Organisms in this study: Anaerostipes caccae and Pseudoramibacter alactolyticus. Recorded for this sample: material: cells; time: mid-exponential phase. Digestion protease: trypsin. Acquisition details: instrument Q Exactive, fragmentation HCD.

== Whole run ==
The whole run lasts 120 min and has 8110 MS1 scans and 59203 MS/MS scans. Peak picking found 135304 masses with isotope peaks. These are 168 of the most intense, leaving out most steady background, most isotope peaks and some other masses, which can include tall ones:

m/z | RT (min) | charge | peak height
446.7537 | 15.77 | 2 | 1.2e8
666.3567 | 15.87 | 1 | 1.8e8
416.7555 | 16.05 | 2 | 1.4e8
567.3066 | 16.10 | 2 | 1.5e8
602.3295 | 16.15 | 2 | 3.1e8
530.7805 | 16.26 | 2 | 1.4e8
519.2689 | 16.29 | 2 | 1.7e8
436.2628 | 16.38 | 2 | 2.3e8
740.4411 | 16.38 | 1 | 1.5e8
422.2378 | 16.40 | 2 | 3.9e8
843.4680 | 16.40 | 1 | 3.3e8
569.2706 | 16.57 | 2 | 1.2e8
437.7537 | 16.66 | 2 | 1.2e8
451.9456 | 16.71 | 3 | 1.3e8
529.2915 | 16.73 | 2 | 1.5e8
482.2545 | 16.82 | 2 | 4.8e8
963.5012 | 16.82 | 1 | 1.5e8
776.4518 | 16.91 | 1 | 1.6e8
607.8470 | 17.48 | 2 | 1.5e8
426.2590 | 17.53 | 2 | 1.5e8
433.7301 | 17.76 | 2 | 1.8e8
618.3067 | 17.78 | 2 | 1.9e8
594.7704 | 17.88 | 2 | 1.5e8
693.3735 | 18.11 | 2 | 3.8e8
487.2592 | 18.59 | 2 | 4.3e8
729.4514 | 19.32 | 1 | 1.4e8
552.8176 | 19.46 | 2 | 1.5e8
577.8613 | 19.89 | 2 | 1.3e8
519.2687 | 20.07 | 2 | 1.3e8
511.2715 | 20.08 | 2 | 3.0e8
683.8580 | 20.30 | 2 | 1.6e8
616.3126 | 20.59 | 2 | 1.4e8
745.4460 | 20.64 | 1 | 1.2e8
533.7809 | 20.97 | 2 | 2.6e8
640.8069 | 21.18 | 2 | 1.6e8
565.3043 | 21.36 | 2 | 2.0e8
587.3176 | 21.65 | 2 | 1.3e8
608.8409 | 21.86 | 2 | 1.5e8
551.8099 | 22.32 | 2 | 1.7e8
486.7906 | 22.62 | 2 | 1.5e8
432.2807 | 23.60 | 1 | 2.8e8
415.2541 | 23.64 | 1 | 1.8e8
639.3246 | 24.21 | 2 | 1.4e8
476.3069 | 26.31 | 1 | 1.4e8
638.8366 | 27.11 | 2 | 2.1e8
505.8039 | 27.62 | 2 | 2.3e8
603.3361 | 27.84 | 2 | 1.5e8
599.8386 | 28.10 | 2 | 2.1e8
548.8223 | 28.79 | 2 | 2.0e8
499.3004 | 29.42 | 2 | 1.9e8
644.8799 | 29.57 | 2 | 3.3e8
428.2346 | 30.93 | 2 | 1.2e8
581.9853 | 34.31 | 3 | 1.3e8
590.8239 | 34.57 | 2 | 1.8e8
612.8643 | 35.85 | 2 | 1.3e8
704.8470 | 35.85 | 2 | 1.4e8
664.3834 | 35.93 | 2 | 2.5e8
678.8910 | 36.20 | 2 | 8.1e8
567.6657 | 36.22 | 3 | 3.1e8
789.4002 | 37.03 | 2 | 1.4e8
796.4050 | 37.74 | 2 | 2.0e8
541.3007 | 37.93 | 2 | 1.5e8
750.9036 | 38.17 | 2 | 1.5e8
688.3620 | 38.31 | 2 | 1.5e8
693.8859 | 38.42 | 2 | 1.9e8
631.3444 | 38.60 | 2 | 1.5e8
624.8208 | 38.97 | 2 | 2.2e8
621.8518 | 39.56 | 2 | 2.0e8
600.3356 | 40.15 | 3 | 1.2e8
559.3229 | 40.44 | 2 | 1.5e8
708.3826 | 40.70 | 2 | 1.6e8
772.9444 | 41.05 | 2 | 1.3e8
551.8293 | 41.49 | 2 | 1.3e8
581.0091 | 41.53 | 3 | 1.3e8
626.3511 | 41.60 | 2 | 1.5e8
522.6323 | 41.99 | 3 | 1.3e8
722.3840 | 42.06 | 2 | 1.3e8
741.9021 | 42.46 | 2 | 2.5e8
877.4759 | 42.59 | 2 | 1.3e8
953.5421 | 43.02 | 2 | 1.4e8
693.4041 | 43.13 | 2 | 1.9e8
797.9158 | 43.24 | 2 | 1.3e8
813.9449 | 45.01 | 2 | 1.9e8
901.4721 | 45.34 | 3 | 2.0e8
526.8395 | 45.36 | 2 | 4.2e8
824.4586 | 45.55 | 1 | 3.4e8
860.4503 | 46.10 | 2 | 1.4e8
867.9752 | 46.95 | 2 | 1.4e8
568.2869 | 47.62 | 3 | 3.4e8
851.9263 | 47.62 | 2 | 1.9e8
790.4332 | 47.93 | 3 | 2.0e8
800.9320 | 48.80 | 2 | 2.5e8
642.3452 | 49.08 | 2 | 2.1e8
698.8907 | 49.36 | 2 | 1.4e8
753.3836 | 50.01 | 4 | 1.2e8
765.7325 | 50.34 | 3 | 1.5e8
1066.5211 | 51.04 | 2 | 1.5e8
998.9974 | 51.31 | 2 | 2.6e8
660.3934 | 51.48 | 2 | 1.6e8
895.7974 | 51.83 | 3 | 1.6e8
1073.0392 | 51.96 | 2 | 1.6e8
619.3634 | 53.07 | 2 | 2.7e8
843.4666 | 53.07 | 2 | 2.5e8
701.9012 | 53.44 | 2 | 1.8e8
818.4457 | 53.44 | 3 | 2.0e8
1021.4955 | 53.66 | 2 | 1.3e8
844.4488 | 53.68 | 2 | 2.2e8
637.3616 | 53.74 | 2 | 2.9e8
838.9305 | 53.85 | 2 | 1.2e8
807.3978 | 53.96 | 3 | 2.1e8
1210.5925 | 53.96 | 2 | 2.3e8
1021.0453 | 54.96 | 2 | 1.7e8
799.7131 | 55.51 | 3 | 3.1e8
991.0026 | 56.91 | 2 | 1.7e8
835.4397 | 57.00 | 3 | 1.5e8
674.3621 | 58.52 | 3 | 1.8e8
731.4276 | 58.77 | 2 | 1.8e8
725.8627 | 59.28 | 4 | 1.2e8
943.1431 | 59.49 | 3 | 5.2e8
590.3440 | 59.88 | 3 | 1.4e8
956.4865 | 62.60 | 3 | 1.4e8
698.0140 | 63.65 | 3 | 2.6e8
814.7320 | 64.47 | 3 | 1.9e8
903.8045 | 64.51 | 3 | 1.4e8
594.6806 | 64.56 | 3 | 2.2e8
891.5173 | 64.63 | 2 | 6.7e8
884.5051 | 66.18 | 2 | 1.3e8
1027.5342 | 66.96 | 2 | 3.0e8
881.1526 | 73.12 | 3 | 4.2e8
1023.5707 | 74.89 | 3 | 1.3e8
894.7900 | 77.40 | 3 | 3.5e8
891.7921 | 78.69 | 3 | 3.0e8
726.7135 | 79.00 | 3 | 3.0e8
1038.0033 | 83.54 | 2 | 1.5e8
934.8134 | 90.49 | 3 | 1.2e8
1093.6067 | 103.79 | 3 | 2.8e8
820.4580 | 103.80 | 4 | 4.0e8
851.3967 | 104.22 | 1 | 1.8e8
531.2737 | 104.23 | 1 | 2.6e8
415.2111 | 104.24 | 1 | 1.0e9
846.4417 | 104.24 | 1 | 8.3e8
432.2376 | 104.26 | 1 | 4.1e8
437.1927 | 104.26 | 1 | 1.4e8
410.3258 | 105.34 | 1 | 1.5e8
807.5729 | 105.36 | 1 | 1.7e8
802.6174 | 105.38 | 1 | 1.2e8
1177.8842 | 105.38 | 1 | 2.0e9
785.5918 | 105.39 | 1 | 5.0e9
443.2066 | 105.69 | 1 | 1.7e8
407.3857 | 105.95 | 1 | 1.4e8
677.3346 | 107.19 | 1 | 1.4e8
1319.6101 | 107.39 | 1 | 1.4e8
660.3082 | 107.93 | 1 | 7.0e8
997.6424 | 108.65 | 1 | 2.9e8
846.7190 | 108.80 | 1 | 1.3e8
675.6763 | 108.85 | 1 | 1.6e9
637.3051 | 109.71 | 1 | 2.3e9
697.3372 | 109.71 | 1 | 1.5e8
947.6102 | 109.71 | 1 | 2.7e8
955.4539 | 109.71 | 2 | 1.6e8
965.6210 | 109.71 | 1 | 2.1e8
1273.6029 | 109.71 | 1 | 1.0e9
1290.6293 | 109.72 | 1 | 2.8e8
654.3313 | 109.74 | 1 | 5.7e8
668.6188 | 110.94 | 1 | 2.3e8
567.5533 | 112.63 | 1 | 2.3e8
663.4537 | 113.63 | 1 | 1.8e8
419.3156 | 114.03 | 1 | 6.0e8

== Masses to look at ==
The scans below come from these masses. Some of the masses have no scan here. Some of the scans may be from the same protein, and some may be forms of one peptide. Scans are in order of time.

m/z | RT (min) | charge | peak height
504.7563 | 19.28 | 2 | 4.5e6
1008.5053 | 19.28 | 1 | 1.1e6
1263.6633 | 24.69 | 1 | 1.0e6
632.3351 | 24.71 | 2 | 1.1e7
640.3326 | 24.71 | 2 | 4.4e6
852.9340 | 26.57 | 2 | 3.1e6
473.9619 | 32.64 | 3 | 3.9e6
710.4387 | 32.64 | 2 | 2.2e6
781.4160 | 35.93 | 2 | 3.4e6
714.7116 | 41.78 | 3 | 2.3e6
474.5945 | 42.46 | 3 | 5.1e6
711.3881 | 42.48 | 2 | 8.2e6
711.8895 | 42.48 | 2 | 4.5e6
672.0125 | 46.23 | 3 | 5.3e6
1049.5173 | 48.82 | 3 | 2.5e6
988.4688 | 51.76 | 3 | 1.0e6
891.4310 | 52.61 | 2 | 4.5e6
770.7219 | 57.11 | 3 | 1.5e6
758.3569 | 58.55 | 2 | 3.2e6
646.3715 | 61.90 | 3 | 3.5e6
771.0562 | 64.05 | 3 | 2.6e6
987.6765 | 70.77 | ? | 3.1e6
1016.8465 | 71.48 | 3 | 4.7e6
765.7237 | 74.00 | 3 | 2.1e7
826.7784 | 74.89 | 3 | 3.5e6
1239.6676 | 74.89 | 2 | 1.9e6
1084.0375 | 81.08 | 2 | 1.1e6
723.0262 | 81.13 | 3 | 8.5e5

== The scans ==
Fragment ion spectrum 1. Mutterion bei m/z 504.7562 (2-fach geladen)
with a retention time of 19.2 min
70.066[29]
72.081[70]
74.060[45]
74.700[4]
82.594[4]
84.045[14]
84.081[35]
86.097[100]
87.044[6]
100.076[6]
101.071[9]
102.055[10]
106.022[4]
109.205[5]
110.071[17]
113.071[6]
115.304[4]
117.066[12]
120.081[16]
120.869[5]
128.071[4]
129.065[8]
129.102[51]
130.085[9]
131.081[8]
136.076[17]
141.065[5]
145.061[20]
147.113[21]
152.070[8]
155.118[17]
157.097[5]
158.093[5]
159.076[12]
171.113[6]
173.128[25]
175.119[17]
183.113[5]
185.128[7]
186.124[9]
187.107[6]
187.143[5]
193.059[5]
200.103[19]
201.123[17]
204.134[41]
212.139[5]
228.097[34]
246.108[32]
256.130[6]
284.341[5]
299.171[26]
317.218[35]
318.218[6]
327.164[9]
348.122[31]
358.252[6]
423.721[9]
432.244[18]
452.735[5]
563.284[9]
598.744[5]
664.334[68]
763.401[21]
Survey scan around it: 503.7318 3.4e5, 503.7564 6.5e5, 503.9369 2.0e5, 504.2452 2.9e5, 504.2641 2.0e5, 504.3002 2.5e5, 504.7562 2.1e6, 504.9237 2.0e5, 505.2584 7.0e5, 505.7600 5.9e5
Fragment matches:
86.097 immonium L/I
72.081 immonium V
664.334 y6
129.102 y1-H2O
74.060 immonium T
204.134 y2
84.081 immonium K-NH3
317.218 y3
228.097 b3-H2O
246.108 b3
348.122 int TMD
173.128 int TV-CO
763.401 y7
147.113 y1
145.061 b2
432.244 y4
201.123 int TV
117.066 a2
159.076 int GT
423.721 y8-H2O++
563.284 y5
130.085 y1-NH3
186.124 y2-H2O
327.164 b4-H2O
131.081 int GT-CO
187.107 y2-NH3
171.113 int IG
183.113 int TV-H2O
141.065 int GT-H2O
Top candidate: SGTVTMDIGK (0.99)
Source protein: Large ribosomal subunit protein uL1 (rplA, E6MHT0)

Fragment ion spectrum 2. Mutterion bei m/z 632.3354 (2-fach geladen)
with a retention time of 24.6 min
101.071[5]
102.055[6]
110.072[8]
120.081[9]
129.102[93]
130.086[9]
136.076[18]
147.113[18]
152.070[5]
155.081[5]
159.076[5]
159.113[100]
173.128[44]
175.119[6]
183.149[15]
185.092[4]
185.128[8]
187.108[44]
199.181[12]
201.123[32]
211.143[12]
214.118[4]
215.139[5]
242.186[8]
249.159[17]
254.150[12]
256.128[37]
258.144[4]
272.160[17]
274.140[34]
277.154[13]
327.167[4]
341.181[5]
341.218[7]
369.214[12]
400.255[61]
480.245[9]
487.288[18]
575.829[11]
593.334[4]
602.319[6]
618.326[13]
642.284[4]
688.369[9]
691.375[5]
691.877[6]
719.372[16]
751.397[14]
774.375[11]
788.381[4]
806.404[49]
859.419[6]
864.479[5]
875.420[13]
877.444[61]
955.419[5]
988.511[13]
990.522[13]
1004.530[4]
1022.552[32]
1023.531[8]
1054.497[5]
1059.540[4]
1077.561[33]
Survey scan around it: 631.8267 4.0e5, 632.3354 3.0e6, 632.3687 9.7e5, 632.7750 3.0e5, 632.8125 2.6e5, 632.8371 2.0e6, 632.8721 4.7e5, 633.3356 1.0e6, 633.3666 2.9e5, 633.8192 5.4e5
Fragment matches:
159.113 a2
129.102 y1-H2O
400.255 y4
877.444 y9
806.404 y8
187.108 b2
173.128 int SL-CO
256.128 b3-H2O
274.140 b3
1077.561 y11
201.123 int SL
147.113 y1
487.288 y5
272.160 int SLA
719.372 y7
990.522 y10
618.326 y6
254.150 int PGV
369.214 b4-H2O
130.086 y1-NH3
185.128 int LA
155.081 int PG
341.181 int SPGV
159.076 int AS
185.092 int SP
1059.540 y11-H2O
Top candidate: SVSLASTMSPGVK (0.99)
Source protein: Large ribosomal subunit protein uL1 (rplA, E6MHT0)

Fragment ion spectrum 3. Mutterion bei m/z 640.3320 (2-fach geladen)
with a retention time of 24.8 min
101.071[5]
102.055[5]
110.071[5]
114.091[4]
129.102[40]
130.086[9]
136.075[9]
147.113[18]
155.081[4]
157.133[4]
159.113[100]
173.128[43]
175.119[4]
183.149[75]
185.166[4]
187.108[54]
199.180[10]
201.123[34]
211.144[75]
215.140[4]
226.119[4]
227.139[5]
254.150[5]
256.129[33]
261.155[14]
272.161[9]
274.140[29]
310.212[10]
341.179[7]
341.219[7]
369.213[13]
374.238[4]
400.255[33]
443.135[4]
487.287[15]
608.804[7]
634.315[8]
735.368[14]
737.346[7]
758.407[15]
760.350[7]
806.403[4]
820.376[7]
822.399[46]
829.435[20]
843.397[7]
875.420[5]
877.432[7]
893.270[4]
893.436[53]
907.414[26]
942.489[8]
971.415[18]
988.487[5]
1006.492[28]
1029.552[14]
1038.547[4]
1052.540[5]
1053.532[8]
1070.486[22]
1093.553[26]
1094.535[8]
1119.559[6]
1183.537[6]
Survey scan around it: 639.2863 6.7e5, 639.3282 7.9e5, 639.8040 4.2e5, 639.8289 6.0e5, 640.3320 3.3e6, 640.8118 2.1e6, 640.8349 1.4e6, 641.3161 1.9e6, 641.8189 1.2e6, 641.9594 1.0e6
Compared with scan 2, this peptide measures about 15.99 Da heavier. Shared peaks include that scan's b2, b3, y1, y4 and y5. Shifted by that mass: scan 2's y6 to 634.315, y7 to 735.368, y8 to 822.399, y9 to 893.436, y11 to 1093.553.
Fragment matches:
159.113 a2
187.108 b2
893.436 y9
822.399 y8
173.128 int SL-CO
129.102 y1-H2O
201.123 int SL
256.129 b3-H2O
400.255 y4
274.140 b3
1093.553 y11
829.435 y9-CH4SO
147.113 y1
487.287 y5
758.407 y8-CH4SO
735.368 y7
1029.552 y11-CH4SO
369.213 b4-H2O
130.086 y1-NH3
272.161 int SLA
634.315 y6
341.179 int SPGV
875.420 y9-H2O
254.150 int PGV
155.081 int PG
Top candidate: SVSLASTM[+15.9949]SPGVK (0.99)
Source protein: Large ribosomal subunit protein uL1 (rplA, E6MHT0)

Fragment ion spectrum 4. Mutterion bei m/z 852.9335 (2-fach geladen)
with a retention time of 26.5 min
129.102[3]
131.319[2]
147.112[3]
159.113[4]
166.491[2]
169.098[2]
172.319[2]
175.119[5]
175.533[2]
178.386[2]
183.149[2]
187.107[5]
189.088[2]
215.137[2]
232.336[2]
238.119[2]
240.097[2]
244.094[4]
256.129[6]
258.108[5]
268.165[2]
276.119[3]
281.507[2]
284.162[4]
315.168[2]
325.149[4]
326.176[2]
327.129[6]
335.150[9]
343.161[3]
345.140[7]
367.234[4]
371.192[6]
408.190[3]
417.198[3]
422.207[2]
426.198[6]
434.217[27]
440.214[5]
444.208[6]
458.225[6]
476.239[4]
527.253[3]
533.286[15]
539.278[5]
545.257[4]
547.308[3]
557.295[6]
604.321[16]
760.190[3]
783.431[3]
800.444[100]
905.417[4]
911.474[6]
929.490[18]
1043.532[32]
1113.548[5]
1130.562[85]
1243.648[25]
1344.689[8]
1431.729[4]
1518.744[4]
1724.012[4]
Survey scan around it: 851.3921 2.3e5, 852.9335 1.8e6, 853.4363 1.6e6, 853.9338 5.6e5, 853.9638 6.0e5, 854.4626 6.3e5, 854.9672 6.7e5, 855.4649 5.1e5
Fragment matches:
800.444 y7
1130.562 y10
1043.532 y9
434.217 y3
1243.648 y11
929.490 y8
604.321 y5
533.286 y4
335.150 y2
1344.689 y12
557.295 b6-H2O
911.474 y8-H2O
444.208 b5-H2O
256.129 b3-H2O
175.119 y1
258.108 int SST-H2O
1113.548 y10-NH3
187.107 b2
440.214 int NEPV
905.417 b9
1518.744 y14
244.094 int NE
367.234 int PVAV
1431.729 y13
159.113 a2
276.119 int SST
343.161 b4-H2O
315.168 int LSN
268.165 int PVA
189.088 int ST
215.137 int TL
169.098 b2-H2O
Top candidate: VSSSTLSNEPVAVVC[+57.0215]R (0.99)
Source protein: ABC transporter, substrate-binding protein, family 3 (HMP0721_2331, E6MJZ6)

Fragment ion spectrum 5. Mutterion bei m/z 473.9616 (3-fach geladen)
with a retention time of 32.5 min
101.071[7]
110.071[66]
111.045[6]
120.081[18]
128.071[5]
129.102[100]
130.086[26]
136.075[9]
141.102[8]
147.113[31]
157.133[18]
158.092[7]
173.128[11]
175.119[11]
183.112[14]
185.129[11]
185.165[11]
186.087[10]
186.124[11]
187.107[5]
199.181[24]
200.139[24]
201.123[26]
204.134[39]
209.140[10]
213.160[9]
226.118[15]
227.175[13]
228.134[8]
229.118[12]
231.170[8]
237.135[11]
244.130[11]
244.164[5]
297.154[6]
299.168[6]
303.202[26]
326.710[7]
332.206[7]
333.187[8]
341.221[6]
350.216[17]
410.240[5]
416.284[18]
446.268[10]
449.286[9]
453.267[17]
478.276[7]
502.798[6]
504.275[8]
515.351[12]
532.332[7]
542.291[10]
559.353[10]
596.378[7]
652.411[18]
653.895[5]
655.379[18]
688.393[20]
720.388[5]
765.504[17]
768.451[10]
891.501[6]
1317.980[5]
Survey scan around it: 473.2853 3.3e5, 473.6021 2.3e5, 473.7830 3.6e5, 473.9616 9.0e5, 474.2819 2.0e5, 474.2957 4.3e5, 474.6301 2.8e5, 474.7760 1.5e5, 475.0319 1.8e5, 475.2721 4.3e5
Fragment matches:
129.102 y1-H2O
110.071 immonium H
204.134 y2
147.113 y1
130.086 y1-NH3
201.123 a2
303.202 y3
199.181 int II-CO
200.139 int KA
652.411 y6
416.284 y4
655.379 b6
350.216 int IHV
765.504 y7
453.267 b8++
227.175 int II
515.351 y5
229.118 b2
237.135 int HV
244.130 int DK
185.165 int VI-CO
186.124 y2-H2O
768.451 b7
209.140 int HV-CO
186.087 int AN
542.291 b5
449.286 int HVIV
213.160 int VI
228.134 int NI
532.332 y10++
478.276 int NIIH
158.092 int AN-CO
326.710 y6++
596.378 y11++
502.798 b9++
299.168 int ANI
410.240 b4-H2O
653.895 y12++
187.107 y2-NH3
Top candidate: LDKANIIHVIVGK (0.99)
Source protein: Large ribosomal subunit protein uL1 (rplA, E6MHT0)

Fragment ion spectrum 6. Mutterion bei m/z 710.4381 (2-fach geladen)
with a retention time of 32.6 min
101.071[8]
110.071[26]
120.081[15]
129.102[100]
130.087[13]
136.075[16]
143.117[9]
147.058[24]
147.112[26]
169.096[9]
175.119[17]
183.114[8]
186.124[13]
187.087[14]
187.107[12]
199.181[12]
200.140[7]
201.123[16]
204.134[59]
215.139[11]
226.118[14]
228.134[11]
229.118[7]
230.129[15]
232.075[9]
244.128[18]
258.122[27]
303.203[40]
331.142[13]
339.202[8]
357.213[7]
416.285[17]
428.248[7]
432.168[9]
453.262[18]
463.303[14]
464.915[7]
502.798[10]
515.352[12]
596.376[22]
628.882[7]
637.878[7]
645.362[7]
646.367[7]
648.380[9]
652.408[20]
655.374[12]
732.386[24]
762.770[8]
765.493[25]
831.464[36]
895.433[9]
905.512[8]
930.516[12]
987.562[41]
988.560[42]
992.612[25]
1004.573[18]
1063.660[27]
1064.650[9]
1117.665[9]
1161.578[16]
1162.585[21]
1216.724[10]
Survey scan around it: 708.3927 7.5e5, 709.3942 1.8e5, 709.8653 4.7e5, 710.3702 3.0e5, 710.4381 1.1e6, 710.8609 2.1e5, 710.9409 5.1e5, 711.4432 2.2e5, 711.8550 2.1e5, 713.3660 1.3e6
The same neutral mass as scan 5, at another charge and at about the same time. Shared peaks include that scan's y1, y2, y3, y4, y5, y6, y7 and y11++.
Fragment matches:
129.102 y1-H2O
204.134 y2
988.560 b9-NH3 13C
987.562 b9-NH3
303.203 y3
1063.660 y10
147.112 y1
110.071 immonium H
992.612 y9
765.493 y7
596.376 y11++
652.408 y6
244.128 int DK
1004.573 b9
453.262 b8++
416.285 y4
201.123 a2
463.303 int IIHV
130.087 y1-NH3
186.124 y2-H2O
515.352 y5
655.374 b6
187.107 y2-NH3
228.134 int NI
1216.724 b11
502.798 b9++
1117.665 b10
339.202 b3-H2O
905.512 b8
229.118 b2
200.140 int KA
428.248 b4
357.213 b3
628.882 b12-NH3++
Top candidate: LDKANIIHVIVGK (0.99)
Source protein: Large ribosomal subunit protein uL1 (rplA, E6MHT0)

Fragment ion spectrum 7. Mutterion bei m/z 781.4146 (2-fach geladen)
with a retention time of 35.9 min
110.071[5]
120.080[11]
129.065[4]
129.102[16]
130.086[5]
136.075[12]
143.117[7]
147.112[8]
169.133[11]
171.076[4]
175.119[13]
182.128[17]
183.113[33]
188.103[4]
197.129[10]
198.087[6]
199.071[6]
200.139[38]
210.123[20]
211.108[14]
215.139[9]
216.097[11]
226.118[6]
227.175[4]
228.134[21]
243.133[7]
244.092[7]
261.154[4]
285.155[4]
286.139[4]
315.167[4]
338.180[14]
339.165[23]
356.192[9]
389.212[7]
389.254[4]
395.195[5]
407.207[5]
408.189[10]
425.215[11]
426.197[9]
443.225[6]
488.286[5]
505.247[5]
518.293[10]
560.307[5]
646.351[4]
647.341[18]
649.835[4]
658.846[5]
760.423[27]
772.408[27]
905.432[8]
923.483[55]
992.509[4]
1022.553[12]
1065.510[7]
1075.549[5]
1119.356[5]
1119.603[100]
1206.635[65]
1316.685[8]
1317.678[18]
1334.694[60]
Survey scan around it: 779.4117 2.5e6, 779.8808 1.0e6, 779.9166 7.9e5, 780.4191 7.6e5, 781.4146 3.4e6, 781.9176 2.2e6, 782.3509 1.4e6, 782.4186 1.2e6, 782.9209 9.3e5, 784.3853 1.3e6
Fragment matches:
1119.603 y9
1206.635 y10
1334.694 y11
923.483 y7
200.139 a2
760.423 y6
772.408 p-H2O++
339.165 b3-NH3
228.134 b2
210.123 b2-H2O
1317.678 y11-NH3
647.341 y5
211.108 b2-NH3
338.180 b3-H2O
175.119 y1
1022.553 y8
136.075 immonium Y
216.097 int QS
425.215 b4-H2O
169.133 int PV-CO
197.129 int PV
518.293 y4
356.192 b3
426.197 b4-NH3
215.139 int TI
1316.685 y11-H2O
243.133 int LE
198.087 int QS-H2O
443.225 b4
560.307 y9++
658.846 y11-H2O++
389.254 y3
315.167 int VQS
188.103 int QS-CO
Top candidate: QVQSPVYLEETIR (0.99)
Source protein: Malonyl CoA-acyl carrier protein transacylase (fabD, E6MHX1)

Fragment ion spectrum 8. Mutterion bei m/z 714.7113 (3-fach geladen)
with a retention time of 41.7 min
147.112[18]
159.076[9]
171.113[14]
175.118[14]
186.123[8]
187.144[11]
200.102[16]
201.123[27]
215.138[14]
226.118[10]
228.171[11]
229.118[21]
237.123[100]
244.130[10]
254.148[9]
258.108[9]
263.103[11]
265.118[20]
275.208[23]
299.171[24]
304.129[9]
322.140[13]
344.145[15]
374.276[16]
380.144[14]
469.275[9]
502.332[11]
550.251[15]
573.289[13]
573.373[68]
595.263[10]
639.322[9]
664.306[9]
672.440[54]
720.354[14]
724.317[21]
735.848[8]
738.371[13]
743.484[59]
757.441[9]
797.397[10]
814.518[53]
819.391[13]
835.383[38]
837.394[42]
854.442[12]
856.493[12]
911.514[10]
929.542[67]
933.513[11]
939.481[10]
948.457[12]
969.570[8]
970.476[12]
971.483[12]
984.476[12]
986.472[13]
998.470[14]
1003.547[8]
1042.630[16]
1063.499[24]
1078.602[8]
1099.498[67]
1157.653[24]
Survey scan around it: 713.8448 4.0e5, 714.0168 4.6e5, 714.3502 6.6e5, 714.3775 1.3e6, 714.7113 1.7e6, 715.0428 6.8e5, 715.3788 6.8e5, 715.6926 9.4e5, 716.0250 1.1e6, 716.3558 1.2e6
Fragment matches:
237.123 a2
573.373 y5
1099.498 b9
929.542 y9
743.484 y7
672.440 y6
814.518 y8
837.394 b7
201.123 int DL-CO
1157.653 y11
299.171 int VAQ
275.208 y2
724.317 b6
229.118 int DL
265.118 b2
147.112 y1
374.276 y3
200.102 int AQ
1042.630 y10
344.145 int DLD
550.251 b9++
171.113 int AV
380.144 b3
819.391 b7-H2O
984.476 b8
228.171 int VK
502.332 y4
263.103 int FD
244.130 int DK
595.263 b5
664.306 b11++
258.108 int DAA
Top candidate: TYDKSELFDLDAAVAQVKK at M+1 (0.99)
Source protein: Large ribosomal subunit protein uL1 (rplA, E6MHT0)

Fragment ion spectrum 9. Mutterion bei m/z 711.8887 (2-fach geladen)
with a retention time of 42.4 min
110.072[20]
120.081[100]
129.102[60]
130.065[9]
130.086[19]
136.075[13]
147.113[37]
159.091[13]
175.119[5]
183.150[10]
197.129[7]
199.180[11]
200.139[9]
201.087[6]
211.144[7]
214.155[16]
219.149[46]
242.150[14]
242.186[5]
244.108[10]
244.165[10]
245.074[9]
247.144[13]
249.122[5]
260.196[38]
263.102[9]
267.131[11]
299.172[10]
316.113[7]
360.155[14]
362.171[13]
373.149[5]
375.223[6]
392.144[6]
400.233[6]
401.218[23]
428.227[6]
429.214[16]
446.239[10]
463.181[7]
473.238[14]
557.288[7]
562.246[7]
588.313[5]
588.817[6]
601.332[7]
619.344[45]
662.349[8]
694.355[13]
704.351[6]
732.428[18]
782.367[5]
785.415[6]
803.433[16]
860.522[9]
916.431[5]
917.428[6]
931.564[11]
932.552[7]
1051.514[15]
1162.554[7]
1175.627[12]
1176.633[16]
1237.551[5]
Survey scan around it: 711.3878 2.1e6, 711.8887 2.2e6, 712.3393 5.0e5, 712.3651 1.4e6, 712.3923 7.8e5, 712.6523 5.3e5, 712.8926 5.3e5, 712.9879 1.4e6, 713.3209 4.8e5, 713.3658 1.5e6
Fragment matches:
120.081 immonium F
129.102 y1-H2O
219.149 a2
619.344 y5
260.196 y2
147.113 y1
130.086 y1-NH3
732.428 y6
803.433 b7
1176.633 y10 13C
360.155 int PFD
473.238 int LPFD
247.144 b2
362.171 b3
1175.627 y10
931.564 y8
183.150 int LP-CO
245.074 int DE
860.522 y7
200.139 int AK
263.102 int FD
211.144 int LP
601.332 y5-H2O
463.181 int FDEA
316.113 int DEA
562.246 b5
392.144 int FDE
588.817 y10++ 13C
375.223 y3
785.415 b7-H2O
201.087 int EA
242.186 y2-H2O
588.313 y10++
Top candidate: VFDEAKLPFDLK at M+1 (0.99)
Source protein: Malonyl CoA-acyl carrier protein transacylase (fabD, E6MHX1)

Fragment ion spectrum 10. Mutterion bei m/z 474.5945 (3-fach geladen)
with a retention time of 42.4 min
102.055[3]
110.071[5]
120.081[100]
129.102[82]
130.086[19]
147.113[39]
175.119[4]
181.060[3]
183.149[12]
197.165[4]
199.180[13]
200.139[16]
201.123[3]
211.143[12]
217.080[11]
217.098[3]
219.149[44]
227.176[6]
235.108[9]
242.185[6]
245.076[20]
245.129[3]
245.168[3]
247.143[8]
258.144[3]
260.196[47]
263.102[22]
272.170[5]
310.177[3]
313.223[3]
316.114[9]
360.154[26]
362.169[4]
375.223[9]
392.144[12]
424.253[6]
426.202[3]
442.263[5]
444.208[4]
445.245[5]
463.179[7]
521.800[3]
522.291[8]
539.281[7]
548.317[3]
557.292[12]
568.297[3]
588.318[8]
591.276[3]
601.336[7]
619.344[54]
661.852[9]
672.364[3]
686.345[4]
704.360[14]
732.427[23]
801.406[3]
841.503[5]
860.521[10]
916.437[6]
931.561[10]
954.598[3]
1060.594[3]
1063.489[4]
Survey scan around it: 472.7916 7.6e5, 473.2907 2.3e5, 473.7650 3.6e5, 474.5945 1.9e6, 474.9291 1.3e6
Fragment matches:
120.081 immonium F
129.102 y1-H2O
619.344 y5
260.196 y2
219.149 a2
147.113 y1
360.154 int PFD
732.427 y6
263.102 int FD
245.076 int DE
130.086 y1-NH3
200.139 int AK
183.149 int LP-CO
211.143 int LP
392.144 int FDE
217.080 int DE-CO
860.521 y7
931.561 y8
316.114 int DEA
375.223 y3
235.108 int FD-CO
661.852 y11++
247.143 b2
588.318 y10++
522.291 y4
463.179 int FDEA
601.336 y5-H2O
242.185 y2-H2O
442.263 int EAKL
362.169 b3
444.208 int DEAK
313.223 int AKL
102.055 immonium E
1060.594 y9
245.129 int PF
310.177 y5++
521.800 y9-H2O++
Top candidate: VFDEAKLPFDLK (0.99)
Source protein: Malonyl CoA-acyl carrier protein transacylase (fabD, E6MHX1)

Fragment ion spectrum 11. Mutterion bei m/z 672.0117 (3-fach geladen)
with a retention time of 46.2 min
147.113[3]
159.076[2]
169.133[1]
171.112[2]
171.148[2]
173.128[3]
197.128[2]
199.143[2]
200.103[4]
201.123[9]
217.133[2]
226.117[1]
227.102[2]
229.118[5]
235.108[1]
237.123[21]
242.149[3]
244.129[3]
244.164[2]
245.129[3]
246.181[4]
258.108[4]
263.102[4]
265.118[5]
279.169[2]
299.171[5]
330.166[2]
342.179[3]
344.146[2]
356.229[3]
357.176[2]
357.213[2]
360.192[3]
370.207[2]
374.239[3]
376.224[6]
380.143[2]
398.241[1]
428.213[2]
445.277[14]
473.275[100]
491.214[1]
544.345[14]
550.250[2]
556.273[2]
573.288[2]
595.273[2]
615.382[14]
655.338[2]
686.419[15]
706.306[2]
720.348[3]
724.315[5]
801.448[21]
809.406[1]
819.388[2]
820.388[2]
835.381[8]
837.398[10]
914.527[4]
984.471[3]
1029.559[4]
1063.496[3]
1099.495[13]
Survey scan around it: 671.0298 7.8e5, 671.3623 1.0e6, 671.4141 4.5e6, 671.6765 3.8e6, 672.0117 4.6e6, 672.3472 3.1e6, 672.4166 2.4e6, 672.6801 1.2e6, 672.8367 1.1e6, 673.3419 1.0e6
Fragment matches:
801.448 y8
237.123 a2
686.419 y7
544.345 y5
445.277 y4
615.382 y6
1099.495 b9
837.398 b7
201.123 int DL-CO
229.118 int DL
299.171 int VAQ
724.315 b6
265.118 b2
1029.559 y10
263.102 int FD
246.181 y2
200.103 int AQ
258.108 int DAA
914.527 y9
984.471 b8
374.239 y3
244.129 int DK
356.229 y3-H2O
242.149 int AAV
147.113 y1
344.146 int DLD
380.143 b3
550.250 b9++
357.176 int DAAV
171.112 int AV
370.207 int AVAQ
820.388 b15++
357.213 y3-NH3
706.306 b6-H2O
595.273 b5
330.166 int SEL
819.388 b7-H2O
809.406 a7
235.108 int FD-CO
491.214 b4-NH3
398.241 int VAQV
Top candidate: TYDKSELFDLDAAVAQVK at M+1 (0.99)
Source protein: Large ribosomal subunit protein uL1 (rplA, E6MHT0)

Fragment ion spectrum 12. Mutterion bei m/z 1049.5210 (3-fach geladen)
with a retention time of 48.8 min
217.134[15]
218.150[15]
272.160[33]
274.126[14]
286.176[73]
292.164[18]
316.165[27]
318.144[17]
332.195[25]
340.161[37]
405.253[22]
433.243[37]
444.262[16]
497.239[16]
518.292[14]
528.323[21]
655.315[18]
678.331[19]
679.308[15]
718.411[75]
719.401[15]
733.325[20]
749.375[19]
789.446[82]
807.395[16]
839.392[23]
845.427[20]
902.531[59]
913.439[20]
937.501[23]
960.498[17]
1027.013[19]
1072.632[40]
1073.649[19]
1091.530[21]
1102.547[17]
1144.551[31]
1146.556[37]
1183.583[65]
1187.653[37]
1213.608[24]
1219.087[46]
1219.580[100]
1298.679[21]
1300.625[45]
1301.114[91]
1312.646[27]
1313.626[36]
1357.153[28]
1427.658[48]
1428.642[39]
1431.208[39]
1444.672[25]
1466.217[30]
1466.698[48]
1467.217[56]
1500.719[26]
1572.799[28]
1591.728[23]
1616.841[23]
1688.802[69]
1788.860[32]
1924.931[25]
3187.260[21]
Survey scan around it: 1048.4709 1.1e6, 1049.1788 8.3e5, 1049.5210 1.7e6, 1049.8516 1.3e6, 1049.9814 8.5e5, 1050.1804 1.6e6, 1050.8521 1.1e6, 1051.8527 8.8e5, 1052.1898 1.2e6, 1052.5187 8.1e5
Fragment matches:
1219.580 y23++ 13C
286.176 b3
1688.802 y15
1183.583 y22++
1219.087 y23++
1300.625 y24++
1146.556 y21-NH3++
433.243 b4
1466.217 y27++
1357.153 y25++
316.165 int PAF
332.195 int IAF
1924.931 y17
528.323 b5-H2O
1027.013 y18++
678.331 y11-NH3++
749.375 b15-NH3++
807.395 y14-H2O++
218.150 y2
Top candidate: TIAFLYAGQGAQHVGMGADLYERYPAFAK at M+1 (0.70); TIAFLYAGQGAQ[+0.9840]HVGMGADLYERYPAFAK (0.10)
Deamidation and a 13C precursor both add about 1 Da.
Source protein: Malonyl CoA-acyl carrier protein transacylase (fabD, E6MHX1), if the peptide is right

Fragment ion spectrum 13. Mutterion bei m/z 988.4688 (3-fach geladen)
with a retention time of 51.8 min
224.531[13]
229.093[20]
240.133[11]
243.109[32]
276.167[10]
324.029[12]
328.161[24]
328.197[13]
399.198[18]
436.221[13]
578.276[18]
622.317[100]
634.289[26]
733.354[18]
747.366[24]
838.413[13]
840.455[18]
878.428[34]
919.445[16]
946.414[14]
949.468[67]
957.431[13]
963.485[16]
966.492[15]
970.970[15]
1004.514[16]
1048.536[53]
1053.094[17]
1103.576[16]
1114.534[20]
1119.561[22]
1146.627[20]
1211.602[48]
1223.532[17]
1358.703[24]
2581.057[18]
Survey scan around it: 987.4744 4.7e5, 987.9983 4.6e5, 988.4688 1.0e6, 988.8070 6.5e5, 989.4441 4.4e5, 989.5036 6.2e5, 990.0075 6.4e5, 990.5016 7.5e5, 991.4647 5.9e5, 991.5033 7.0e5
Fragment matches:
622.317 y5
949.468 y8
1048.536 y9
1211.602 y10
878.428 y7
243.109 b3
634.289 b6
747.366 b7
328.161 int AQQ
733.354 y6-NH3
1223.532 b11
Top candidate: GGQIDYIMTDEPVANFYVAQQPNTYK at M+1 (0.80); GGQIDYIMTDEPVAN[+0.9840]FYVAQQPNTYK (0.10)
Deamidation and a 13C precursor both add about 1 Da.
Source protein: ABC transporter, substrate-binding protein, family 3 (HMP0721_2331, E6MJZ6)

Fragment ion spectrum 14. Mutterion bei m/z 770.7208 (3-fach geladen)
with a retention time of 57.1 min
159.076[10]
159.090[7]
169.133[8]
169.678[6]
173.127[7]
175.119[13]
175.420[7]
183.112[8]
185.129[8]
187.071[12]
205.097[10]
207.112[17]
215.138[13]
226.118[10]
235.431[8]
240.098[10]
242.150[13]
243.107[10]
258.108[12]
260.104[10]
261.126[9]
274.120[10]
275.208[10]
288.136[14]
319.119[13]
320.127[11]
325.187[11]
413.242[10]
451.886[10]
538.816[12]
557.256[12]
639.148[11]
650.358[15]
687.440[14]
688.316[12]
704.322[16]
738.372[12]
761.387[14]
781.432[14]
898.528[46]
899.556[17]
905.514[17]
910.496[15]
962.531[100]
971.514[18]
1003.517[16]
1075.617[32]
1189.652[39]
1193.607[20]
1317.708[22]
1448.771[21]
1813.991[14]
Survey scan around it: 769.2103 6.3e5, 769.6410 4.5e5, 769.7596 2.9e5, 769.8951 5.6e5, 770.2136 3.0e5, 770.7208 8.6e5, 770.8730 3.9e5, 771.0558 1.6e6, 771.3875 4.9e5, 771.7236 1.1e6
Fragment matches:
962.531 y9
1189.652 y11
1075.617 y10
1317.708 y12
1448.771 y13
905.514 y8
650.358 y12-H2O++
288.136 b3-H2O
687.440 y6
781.432 y14++
242.150 int IGA
159.076 b2
413.242 int LDAL
275.208 y2
Top candidate: ASFGEEQLMQNIGAM[+15.9949]LDALKK (0.99)
Source protein: Large ribosomal subunit protein uL1 (rplA, E6MHT0)

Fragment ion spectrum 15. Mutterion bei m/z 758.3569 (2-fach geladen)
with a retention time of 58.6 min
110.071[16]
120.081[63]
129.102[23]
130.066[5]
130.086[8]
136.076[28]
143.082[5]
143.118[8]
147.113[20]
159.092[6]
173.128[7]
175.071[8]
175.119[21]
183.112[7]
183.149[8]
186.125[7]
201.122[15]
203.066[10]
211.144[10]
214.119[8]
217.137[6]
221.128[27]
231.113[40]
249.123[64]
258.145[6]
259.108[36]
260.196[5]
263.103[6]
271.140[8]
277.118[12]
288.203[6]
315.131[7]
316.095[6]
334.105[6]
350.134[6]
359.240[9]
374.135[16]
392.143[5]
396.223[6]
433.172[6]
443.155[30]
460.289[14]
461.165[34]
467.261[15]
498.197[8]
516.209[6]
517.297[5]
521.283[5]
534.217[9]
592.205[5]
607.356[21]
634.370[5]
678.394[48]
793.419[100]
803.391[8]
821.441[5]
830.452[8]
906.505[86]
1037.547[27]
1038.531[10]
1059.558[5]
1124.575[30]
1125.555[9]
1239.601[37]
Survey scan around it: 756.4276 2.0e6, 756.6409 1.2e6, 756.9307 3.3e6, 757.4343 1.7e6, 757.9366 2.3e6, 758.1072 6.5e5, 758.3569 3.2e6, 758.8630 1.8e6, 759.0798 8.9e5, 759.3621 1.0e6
Fragment matches:
793.419 y7
906.505 y8
249.123 a2
120.081 immonium F
678.394 y6
1239.601 y11
259.108 b2-H2O
461.165 b4-H2O
1124.575 y10
1037.547 y9
607.356 y5
175.119 y1
374.135 b3-H2O
460.289 y4
277.118 b2
203.066 int DS
359.240 y3
175.071 int DS-CO
316.095 int DSM-H2O
263.103 int FD
350.134 int FDS
288.203 y2
334.105 int DSM
392.143 b3
592.205 b5-H2O
Top candidate: EFDSMIDAFTALR (0.90)
Source protein: ABC transporter, substrate-binding protein, family 3 (HMP0721_2331, E6MJZ6)

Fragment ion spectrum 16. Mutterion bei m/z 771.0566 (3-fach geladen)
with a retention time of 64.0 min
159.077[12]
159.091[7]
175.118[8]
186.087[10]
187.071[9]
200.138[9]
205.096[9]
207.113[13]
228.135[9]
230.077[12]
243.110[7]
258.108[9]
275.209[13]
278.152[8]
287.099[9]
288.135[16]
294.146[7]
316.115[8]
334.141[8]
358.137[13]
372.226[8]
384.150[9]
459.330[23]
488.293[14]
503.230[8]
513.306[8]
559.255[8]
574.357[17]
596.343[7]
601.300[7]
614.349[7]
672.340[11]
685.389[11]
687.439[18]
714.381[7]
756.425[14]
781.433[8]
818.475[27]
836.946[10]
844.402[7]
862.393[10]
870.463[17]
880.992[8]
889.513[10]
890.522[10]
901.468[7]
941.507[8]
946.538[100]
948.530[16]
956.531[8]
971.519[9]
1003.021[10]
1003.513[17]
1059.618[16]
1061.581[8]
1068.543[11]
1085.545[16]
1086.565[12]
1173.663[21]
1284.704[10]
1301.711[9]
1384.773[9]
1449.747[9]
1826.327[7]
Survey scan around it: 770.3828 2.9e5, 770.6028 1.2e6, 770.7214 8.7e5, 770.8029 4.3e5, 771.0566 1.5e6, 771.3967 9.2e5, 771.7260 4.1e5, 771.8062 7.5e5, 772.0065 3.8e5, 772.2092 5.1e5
Fragment matches:
946.538 y9
818.475 y7
459.330 y4
1173.663 y11
687.439 y6
574.357 y5
1059.618 y10
288.135 b3-H2O
275.209 y2
159.077 b2
836.946 y15-NH3++
1003.021 y18++
890.522 y8 13C
889.513 y8
1284.704 y12-NH3
862.393 b8
1301.711 y12
228.135 int NI
187.071 int GE
200.138 int NI-CO
205.096 int FG
258.108 int EQ
316.115 int GEE
334.141 int FGE
781.433 y14++
503.230 int LM[+15.9949]QN
278.152 a3
901.468 y16-NH3++
243.110 int QN
Top candidate: ASFGEEQLM[+15.9949]QNIGAMLDALKK at M+1 (0.99)
Source protein: Large ribosomal subunit protein uL1 (rplA, E6MHT0)

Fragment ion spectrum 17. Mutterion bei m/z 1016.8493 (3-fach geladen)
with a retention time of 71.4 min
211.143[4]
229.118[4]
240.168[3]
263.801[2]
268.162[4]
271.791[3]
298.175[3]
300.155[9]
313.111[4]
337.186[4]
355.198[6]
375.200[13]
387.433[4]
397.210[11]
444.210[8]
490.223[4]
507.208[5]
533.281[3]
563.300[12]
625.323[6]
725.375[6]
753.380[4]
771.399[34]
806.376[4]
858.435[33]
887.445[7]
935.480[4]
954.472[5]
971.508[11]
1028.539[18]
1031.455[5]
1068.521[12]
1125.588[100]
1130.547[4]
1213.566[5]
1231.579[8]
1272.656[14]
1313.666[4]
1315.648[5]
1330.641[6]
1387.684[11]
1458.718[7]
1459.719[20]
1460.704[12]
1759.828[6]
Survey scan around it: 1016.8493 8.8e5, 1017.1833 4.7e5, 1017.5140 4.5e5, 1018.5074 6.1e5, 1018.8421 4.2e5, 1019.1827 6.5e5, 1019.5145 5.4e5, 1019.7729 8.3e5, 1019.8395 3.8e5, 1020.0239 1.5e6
Fragment matches: no ion series assigned
Top candidate: no peptide assigned

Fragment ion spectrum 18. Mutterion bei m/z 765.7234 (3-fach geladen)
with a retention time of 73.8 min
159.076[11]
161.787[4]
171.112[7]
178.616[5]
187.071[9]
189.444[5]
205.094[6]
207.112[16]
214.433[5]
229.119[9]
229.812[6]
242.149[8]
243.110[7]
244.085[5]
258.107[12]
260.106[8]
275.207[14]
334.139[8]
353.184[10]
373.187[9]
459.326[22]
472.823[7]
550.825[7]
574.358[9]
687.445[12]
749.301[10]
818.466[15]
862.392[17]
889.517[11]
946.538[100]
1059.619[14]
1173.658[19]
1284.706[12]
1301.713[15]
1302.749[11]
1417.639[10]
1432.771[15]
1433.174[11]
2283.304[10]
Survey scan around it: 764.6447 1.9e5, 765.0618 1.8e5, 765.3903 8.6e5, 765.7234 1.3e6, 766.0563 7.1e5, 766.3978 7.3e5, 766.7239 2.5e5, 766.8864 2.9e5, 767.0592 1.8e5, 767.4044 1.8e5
Fragment matches:
946.538 y9
459.326 y4
1173.658 y11
862.392 b8
1301.713 y12
818.466 y7
1432.771 y13
1059.619 y10
275.207 y2
687.445 y6
258.107 int EQ
1284.706 y12-NH3
889.517 y8
159.076 b2
749.301 b7
574.358 y5
229.119 int LD
187.071 int GE
373.187 int QLM
242.149 int QL
260.106 int MQ
334.139 int FGE
171.112 int IG
243.110 int QN
205.094 int FG
Top candidate: ASFGEEQLMQNIGAMLDALKK at M+1 (0.99)
Source protein: Large ribosomal subunit protein uL1 (rplA, E6MHT0)

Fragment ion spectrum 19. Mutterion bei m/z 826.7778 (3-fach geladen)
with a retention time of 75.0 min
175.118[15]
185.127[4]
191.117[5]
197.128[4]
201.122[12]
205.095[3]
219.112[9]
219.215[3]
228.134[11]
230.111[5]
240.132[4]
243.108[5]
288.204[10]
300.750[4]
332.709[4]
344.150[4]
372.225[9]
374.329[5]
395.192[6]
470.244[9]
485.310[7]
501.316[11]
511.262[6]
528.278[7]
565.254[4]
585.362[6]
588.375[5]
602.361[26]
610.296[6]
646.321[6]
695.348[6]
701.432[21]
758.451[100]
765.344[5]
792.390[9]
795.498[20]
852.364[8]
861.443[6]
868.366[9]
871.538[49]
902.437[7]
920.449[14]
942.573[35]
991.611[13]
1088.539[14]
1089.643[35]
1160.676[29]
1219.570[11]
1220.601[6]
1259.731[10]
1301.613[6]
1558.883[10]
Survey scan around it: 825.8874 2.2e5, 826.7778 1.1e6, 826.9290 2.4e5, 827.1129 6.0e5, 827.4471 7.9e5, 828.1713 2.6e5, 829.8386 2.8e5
Fragment matches:
758.451 y7
871.538 y8
1089.643 y10
942.573 y9
1160.676 y11
602.361 y5
701.432 y6
175.118 y1
920.449 b8
1088.539 b10
201.122 int VT
501.316 y4
1219.570 b11
228.134 b2
1558.883 y15
1259.731 y12
288.204 y2
219.112 int AF
470.244 int PAMVA
792.390 b7
902.437 b8-H2O
528.278 b5
1301.613 b12-NH3
243.108 int NQ
191.117 int AF-CO
185.127 int AI
Top candidate: LNQTAYTQPAMVAFAIGVTNVLR (0.99)
Source protein: Malonyl CoA-acyl carrier protein transacylase (fabD, E6MHX1)

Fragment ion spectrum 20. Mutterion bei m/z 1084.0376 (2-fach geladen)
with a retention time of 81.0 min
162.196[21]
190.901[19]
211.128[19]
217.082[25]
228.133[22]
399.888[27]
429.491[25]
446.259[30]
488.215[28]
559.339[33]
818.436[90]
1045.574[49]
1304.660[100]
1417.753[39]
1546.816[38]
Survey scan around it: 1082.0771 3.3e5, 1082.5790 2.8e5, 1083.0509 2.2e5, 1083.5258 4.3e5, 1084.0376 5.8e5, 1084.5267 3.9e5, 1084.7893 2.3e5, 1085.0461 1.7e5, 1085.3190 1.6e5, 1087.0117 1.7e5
Fragment matches:
1304.660 y12
818.436 y8
1045.574 y10
1417.753 y13
559.339 y5
446.259 y4
228.133 int NI
Top candidate: ASFGEEQLMQNIGAMLDALK at M+1 (0.90)
Source protein: Large ribosomal subunit protein uL1 (rplA, E6MHT0)

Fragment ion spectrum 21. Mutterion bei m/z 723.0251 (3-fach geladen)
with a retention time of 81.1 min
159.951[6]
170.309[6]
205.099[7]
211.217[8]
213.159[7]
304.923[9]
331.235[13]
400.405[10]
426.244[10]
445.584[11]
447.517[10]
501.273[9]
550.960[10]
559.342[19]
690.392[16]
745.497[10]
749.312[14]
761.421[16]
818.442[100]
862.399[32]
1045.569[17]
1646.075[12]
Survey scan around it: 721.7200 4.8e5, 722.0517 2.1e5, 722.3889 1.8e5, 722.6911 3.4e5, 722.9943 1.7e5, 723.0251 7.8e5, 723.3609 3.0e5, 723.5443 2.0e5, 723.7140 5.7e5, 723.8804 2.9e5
Fragment matches:
818.442 y8
862.399 b8
559.342 y5
1045.569 y10
761.421 y7
690.392 y6
749.312 b7
331.235 y3
205.099 int FG
Top candidate: ASFGEEQLMQNIGAMLDALK at M+1 (0.90)
Source protein: Large ribosomal subunit protein uL1 (rplA, E6MHT0)

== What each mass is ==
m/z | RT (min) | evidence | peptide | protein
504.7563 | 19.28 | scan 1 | SGTVTMDIGK | rplA
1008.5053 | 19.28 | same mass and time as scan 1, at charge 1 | SGTVTMDIGK | rplA
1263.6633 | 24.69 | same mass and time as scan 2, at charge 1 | SVSLASTMSPGVK | rplA
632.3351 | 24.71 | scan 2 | SVSLASTMSPGVK | rplA
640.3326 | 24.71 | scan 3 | SVSLASTM[+15.9949]SPGVK | rplA
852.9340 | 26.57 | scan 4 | VSSSTLSNEPVAVVC[+57.0215]R | ABC transporter, substrate-binding protein, family 3 (E6MJZ6)
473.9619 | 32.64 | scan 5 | LDKANIIHVIVGK | rplA
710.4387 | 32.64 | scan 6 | LDKANIIHVIVGK | rplA
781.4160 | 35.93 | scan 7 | QVQSPVYLEETIR | fabD
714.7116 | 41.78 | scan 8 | TYDKSELFDLDAAVAQVKK at M+1 | rplA
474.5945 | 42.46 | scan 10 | VFDEAKLPFDLK | fabD
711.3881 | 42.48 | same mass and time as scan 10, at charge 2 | VFDEAKLPFDLK | fabD
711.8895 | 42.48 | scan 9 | VFDEAKLPFDLK at M+1 | fabD
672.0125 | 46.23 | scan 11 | TYDKSELFDLDAAVAQVK at M+1 | rplA
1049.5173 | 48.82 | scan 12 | TIAFLYAGQGAQHVGMGADLYERYPAFAK at M+1 (uncertain) | fabD, if the peptide is right
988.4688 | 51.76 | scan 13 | GGQIDYIMTDEPVANFYVAQQPNTYK at M+1 (uncertain) | ABC transporter, substrate-binding protein, family 3 (E6MJZ6)
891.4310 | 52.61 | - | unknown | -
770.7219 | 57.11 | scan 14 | ASFGEEQLMQNIGAM[+15.9949]LDALKK | rplA
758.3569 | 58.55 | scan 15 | EFDSMIDAFTALR | ABC transporter, substrate-binding protein, family 3 (E6MJZ6)
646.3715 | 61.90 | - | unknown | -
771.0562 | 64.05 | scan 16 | ASFGEEQLM[+15.9949]QNIGAMLDALKK at M+1 | rplA
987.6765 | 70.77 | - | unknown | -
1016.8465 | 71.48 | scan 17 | unknown | -
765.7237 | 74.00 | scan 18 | ASFGEEQLMQNIGAMLDALKK at M+1 | rplA
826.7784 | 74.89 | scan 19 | LNQTAYTQPAMVAFAIGVTNVLR | fabD
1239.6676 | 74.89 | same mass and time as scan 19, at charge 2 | LNQTAYTQPAMVAFAIGVTNVLR | fabD
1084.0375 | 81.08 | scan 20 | ASFGEEQLMQNIGAMLDALK at M+1 | rplA
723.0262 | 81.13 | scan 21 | ASFGEEQLMQNIGAMLDALK at M+1 | rplA

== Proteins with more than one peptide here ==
- Scans 1, 2, 3, 5, 6, 8, 11, 14, 16, 18, 20 and 21: 7 peptides of Large ribosomal subunit protein uL1 (rplA, E6MHT0). These scans cover residues 13-31, 142-151, 165-198 and 211-223 of its 229 residues.
- Scans 4, 13 and 15: 3 peptides of ABC transporter, substrate-binding protein, family 3 (HMP0721_2331, E6MJZ6). These scans cover residues 171-225 of its 273 residues.
- Scans 7, 9, 10 and 19: 3 peptides of Malonyl CoA-acyl carrier protein transacylase (fabD, E6MHX1). These scans cover residues 31-42, 53-75 and 246-258 of its 307 residues. Scan 12 may belong here too.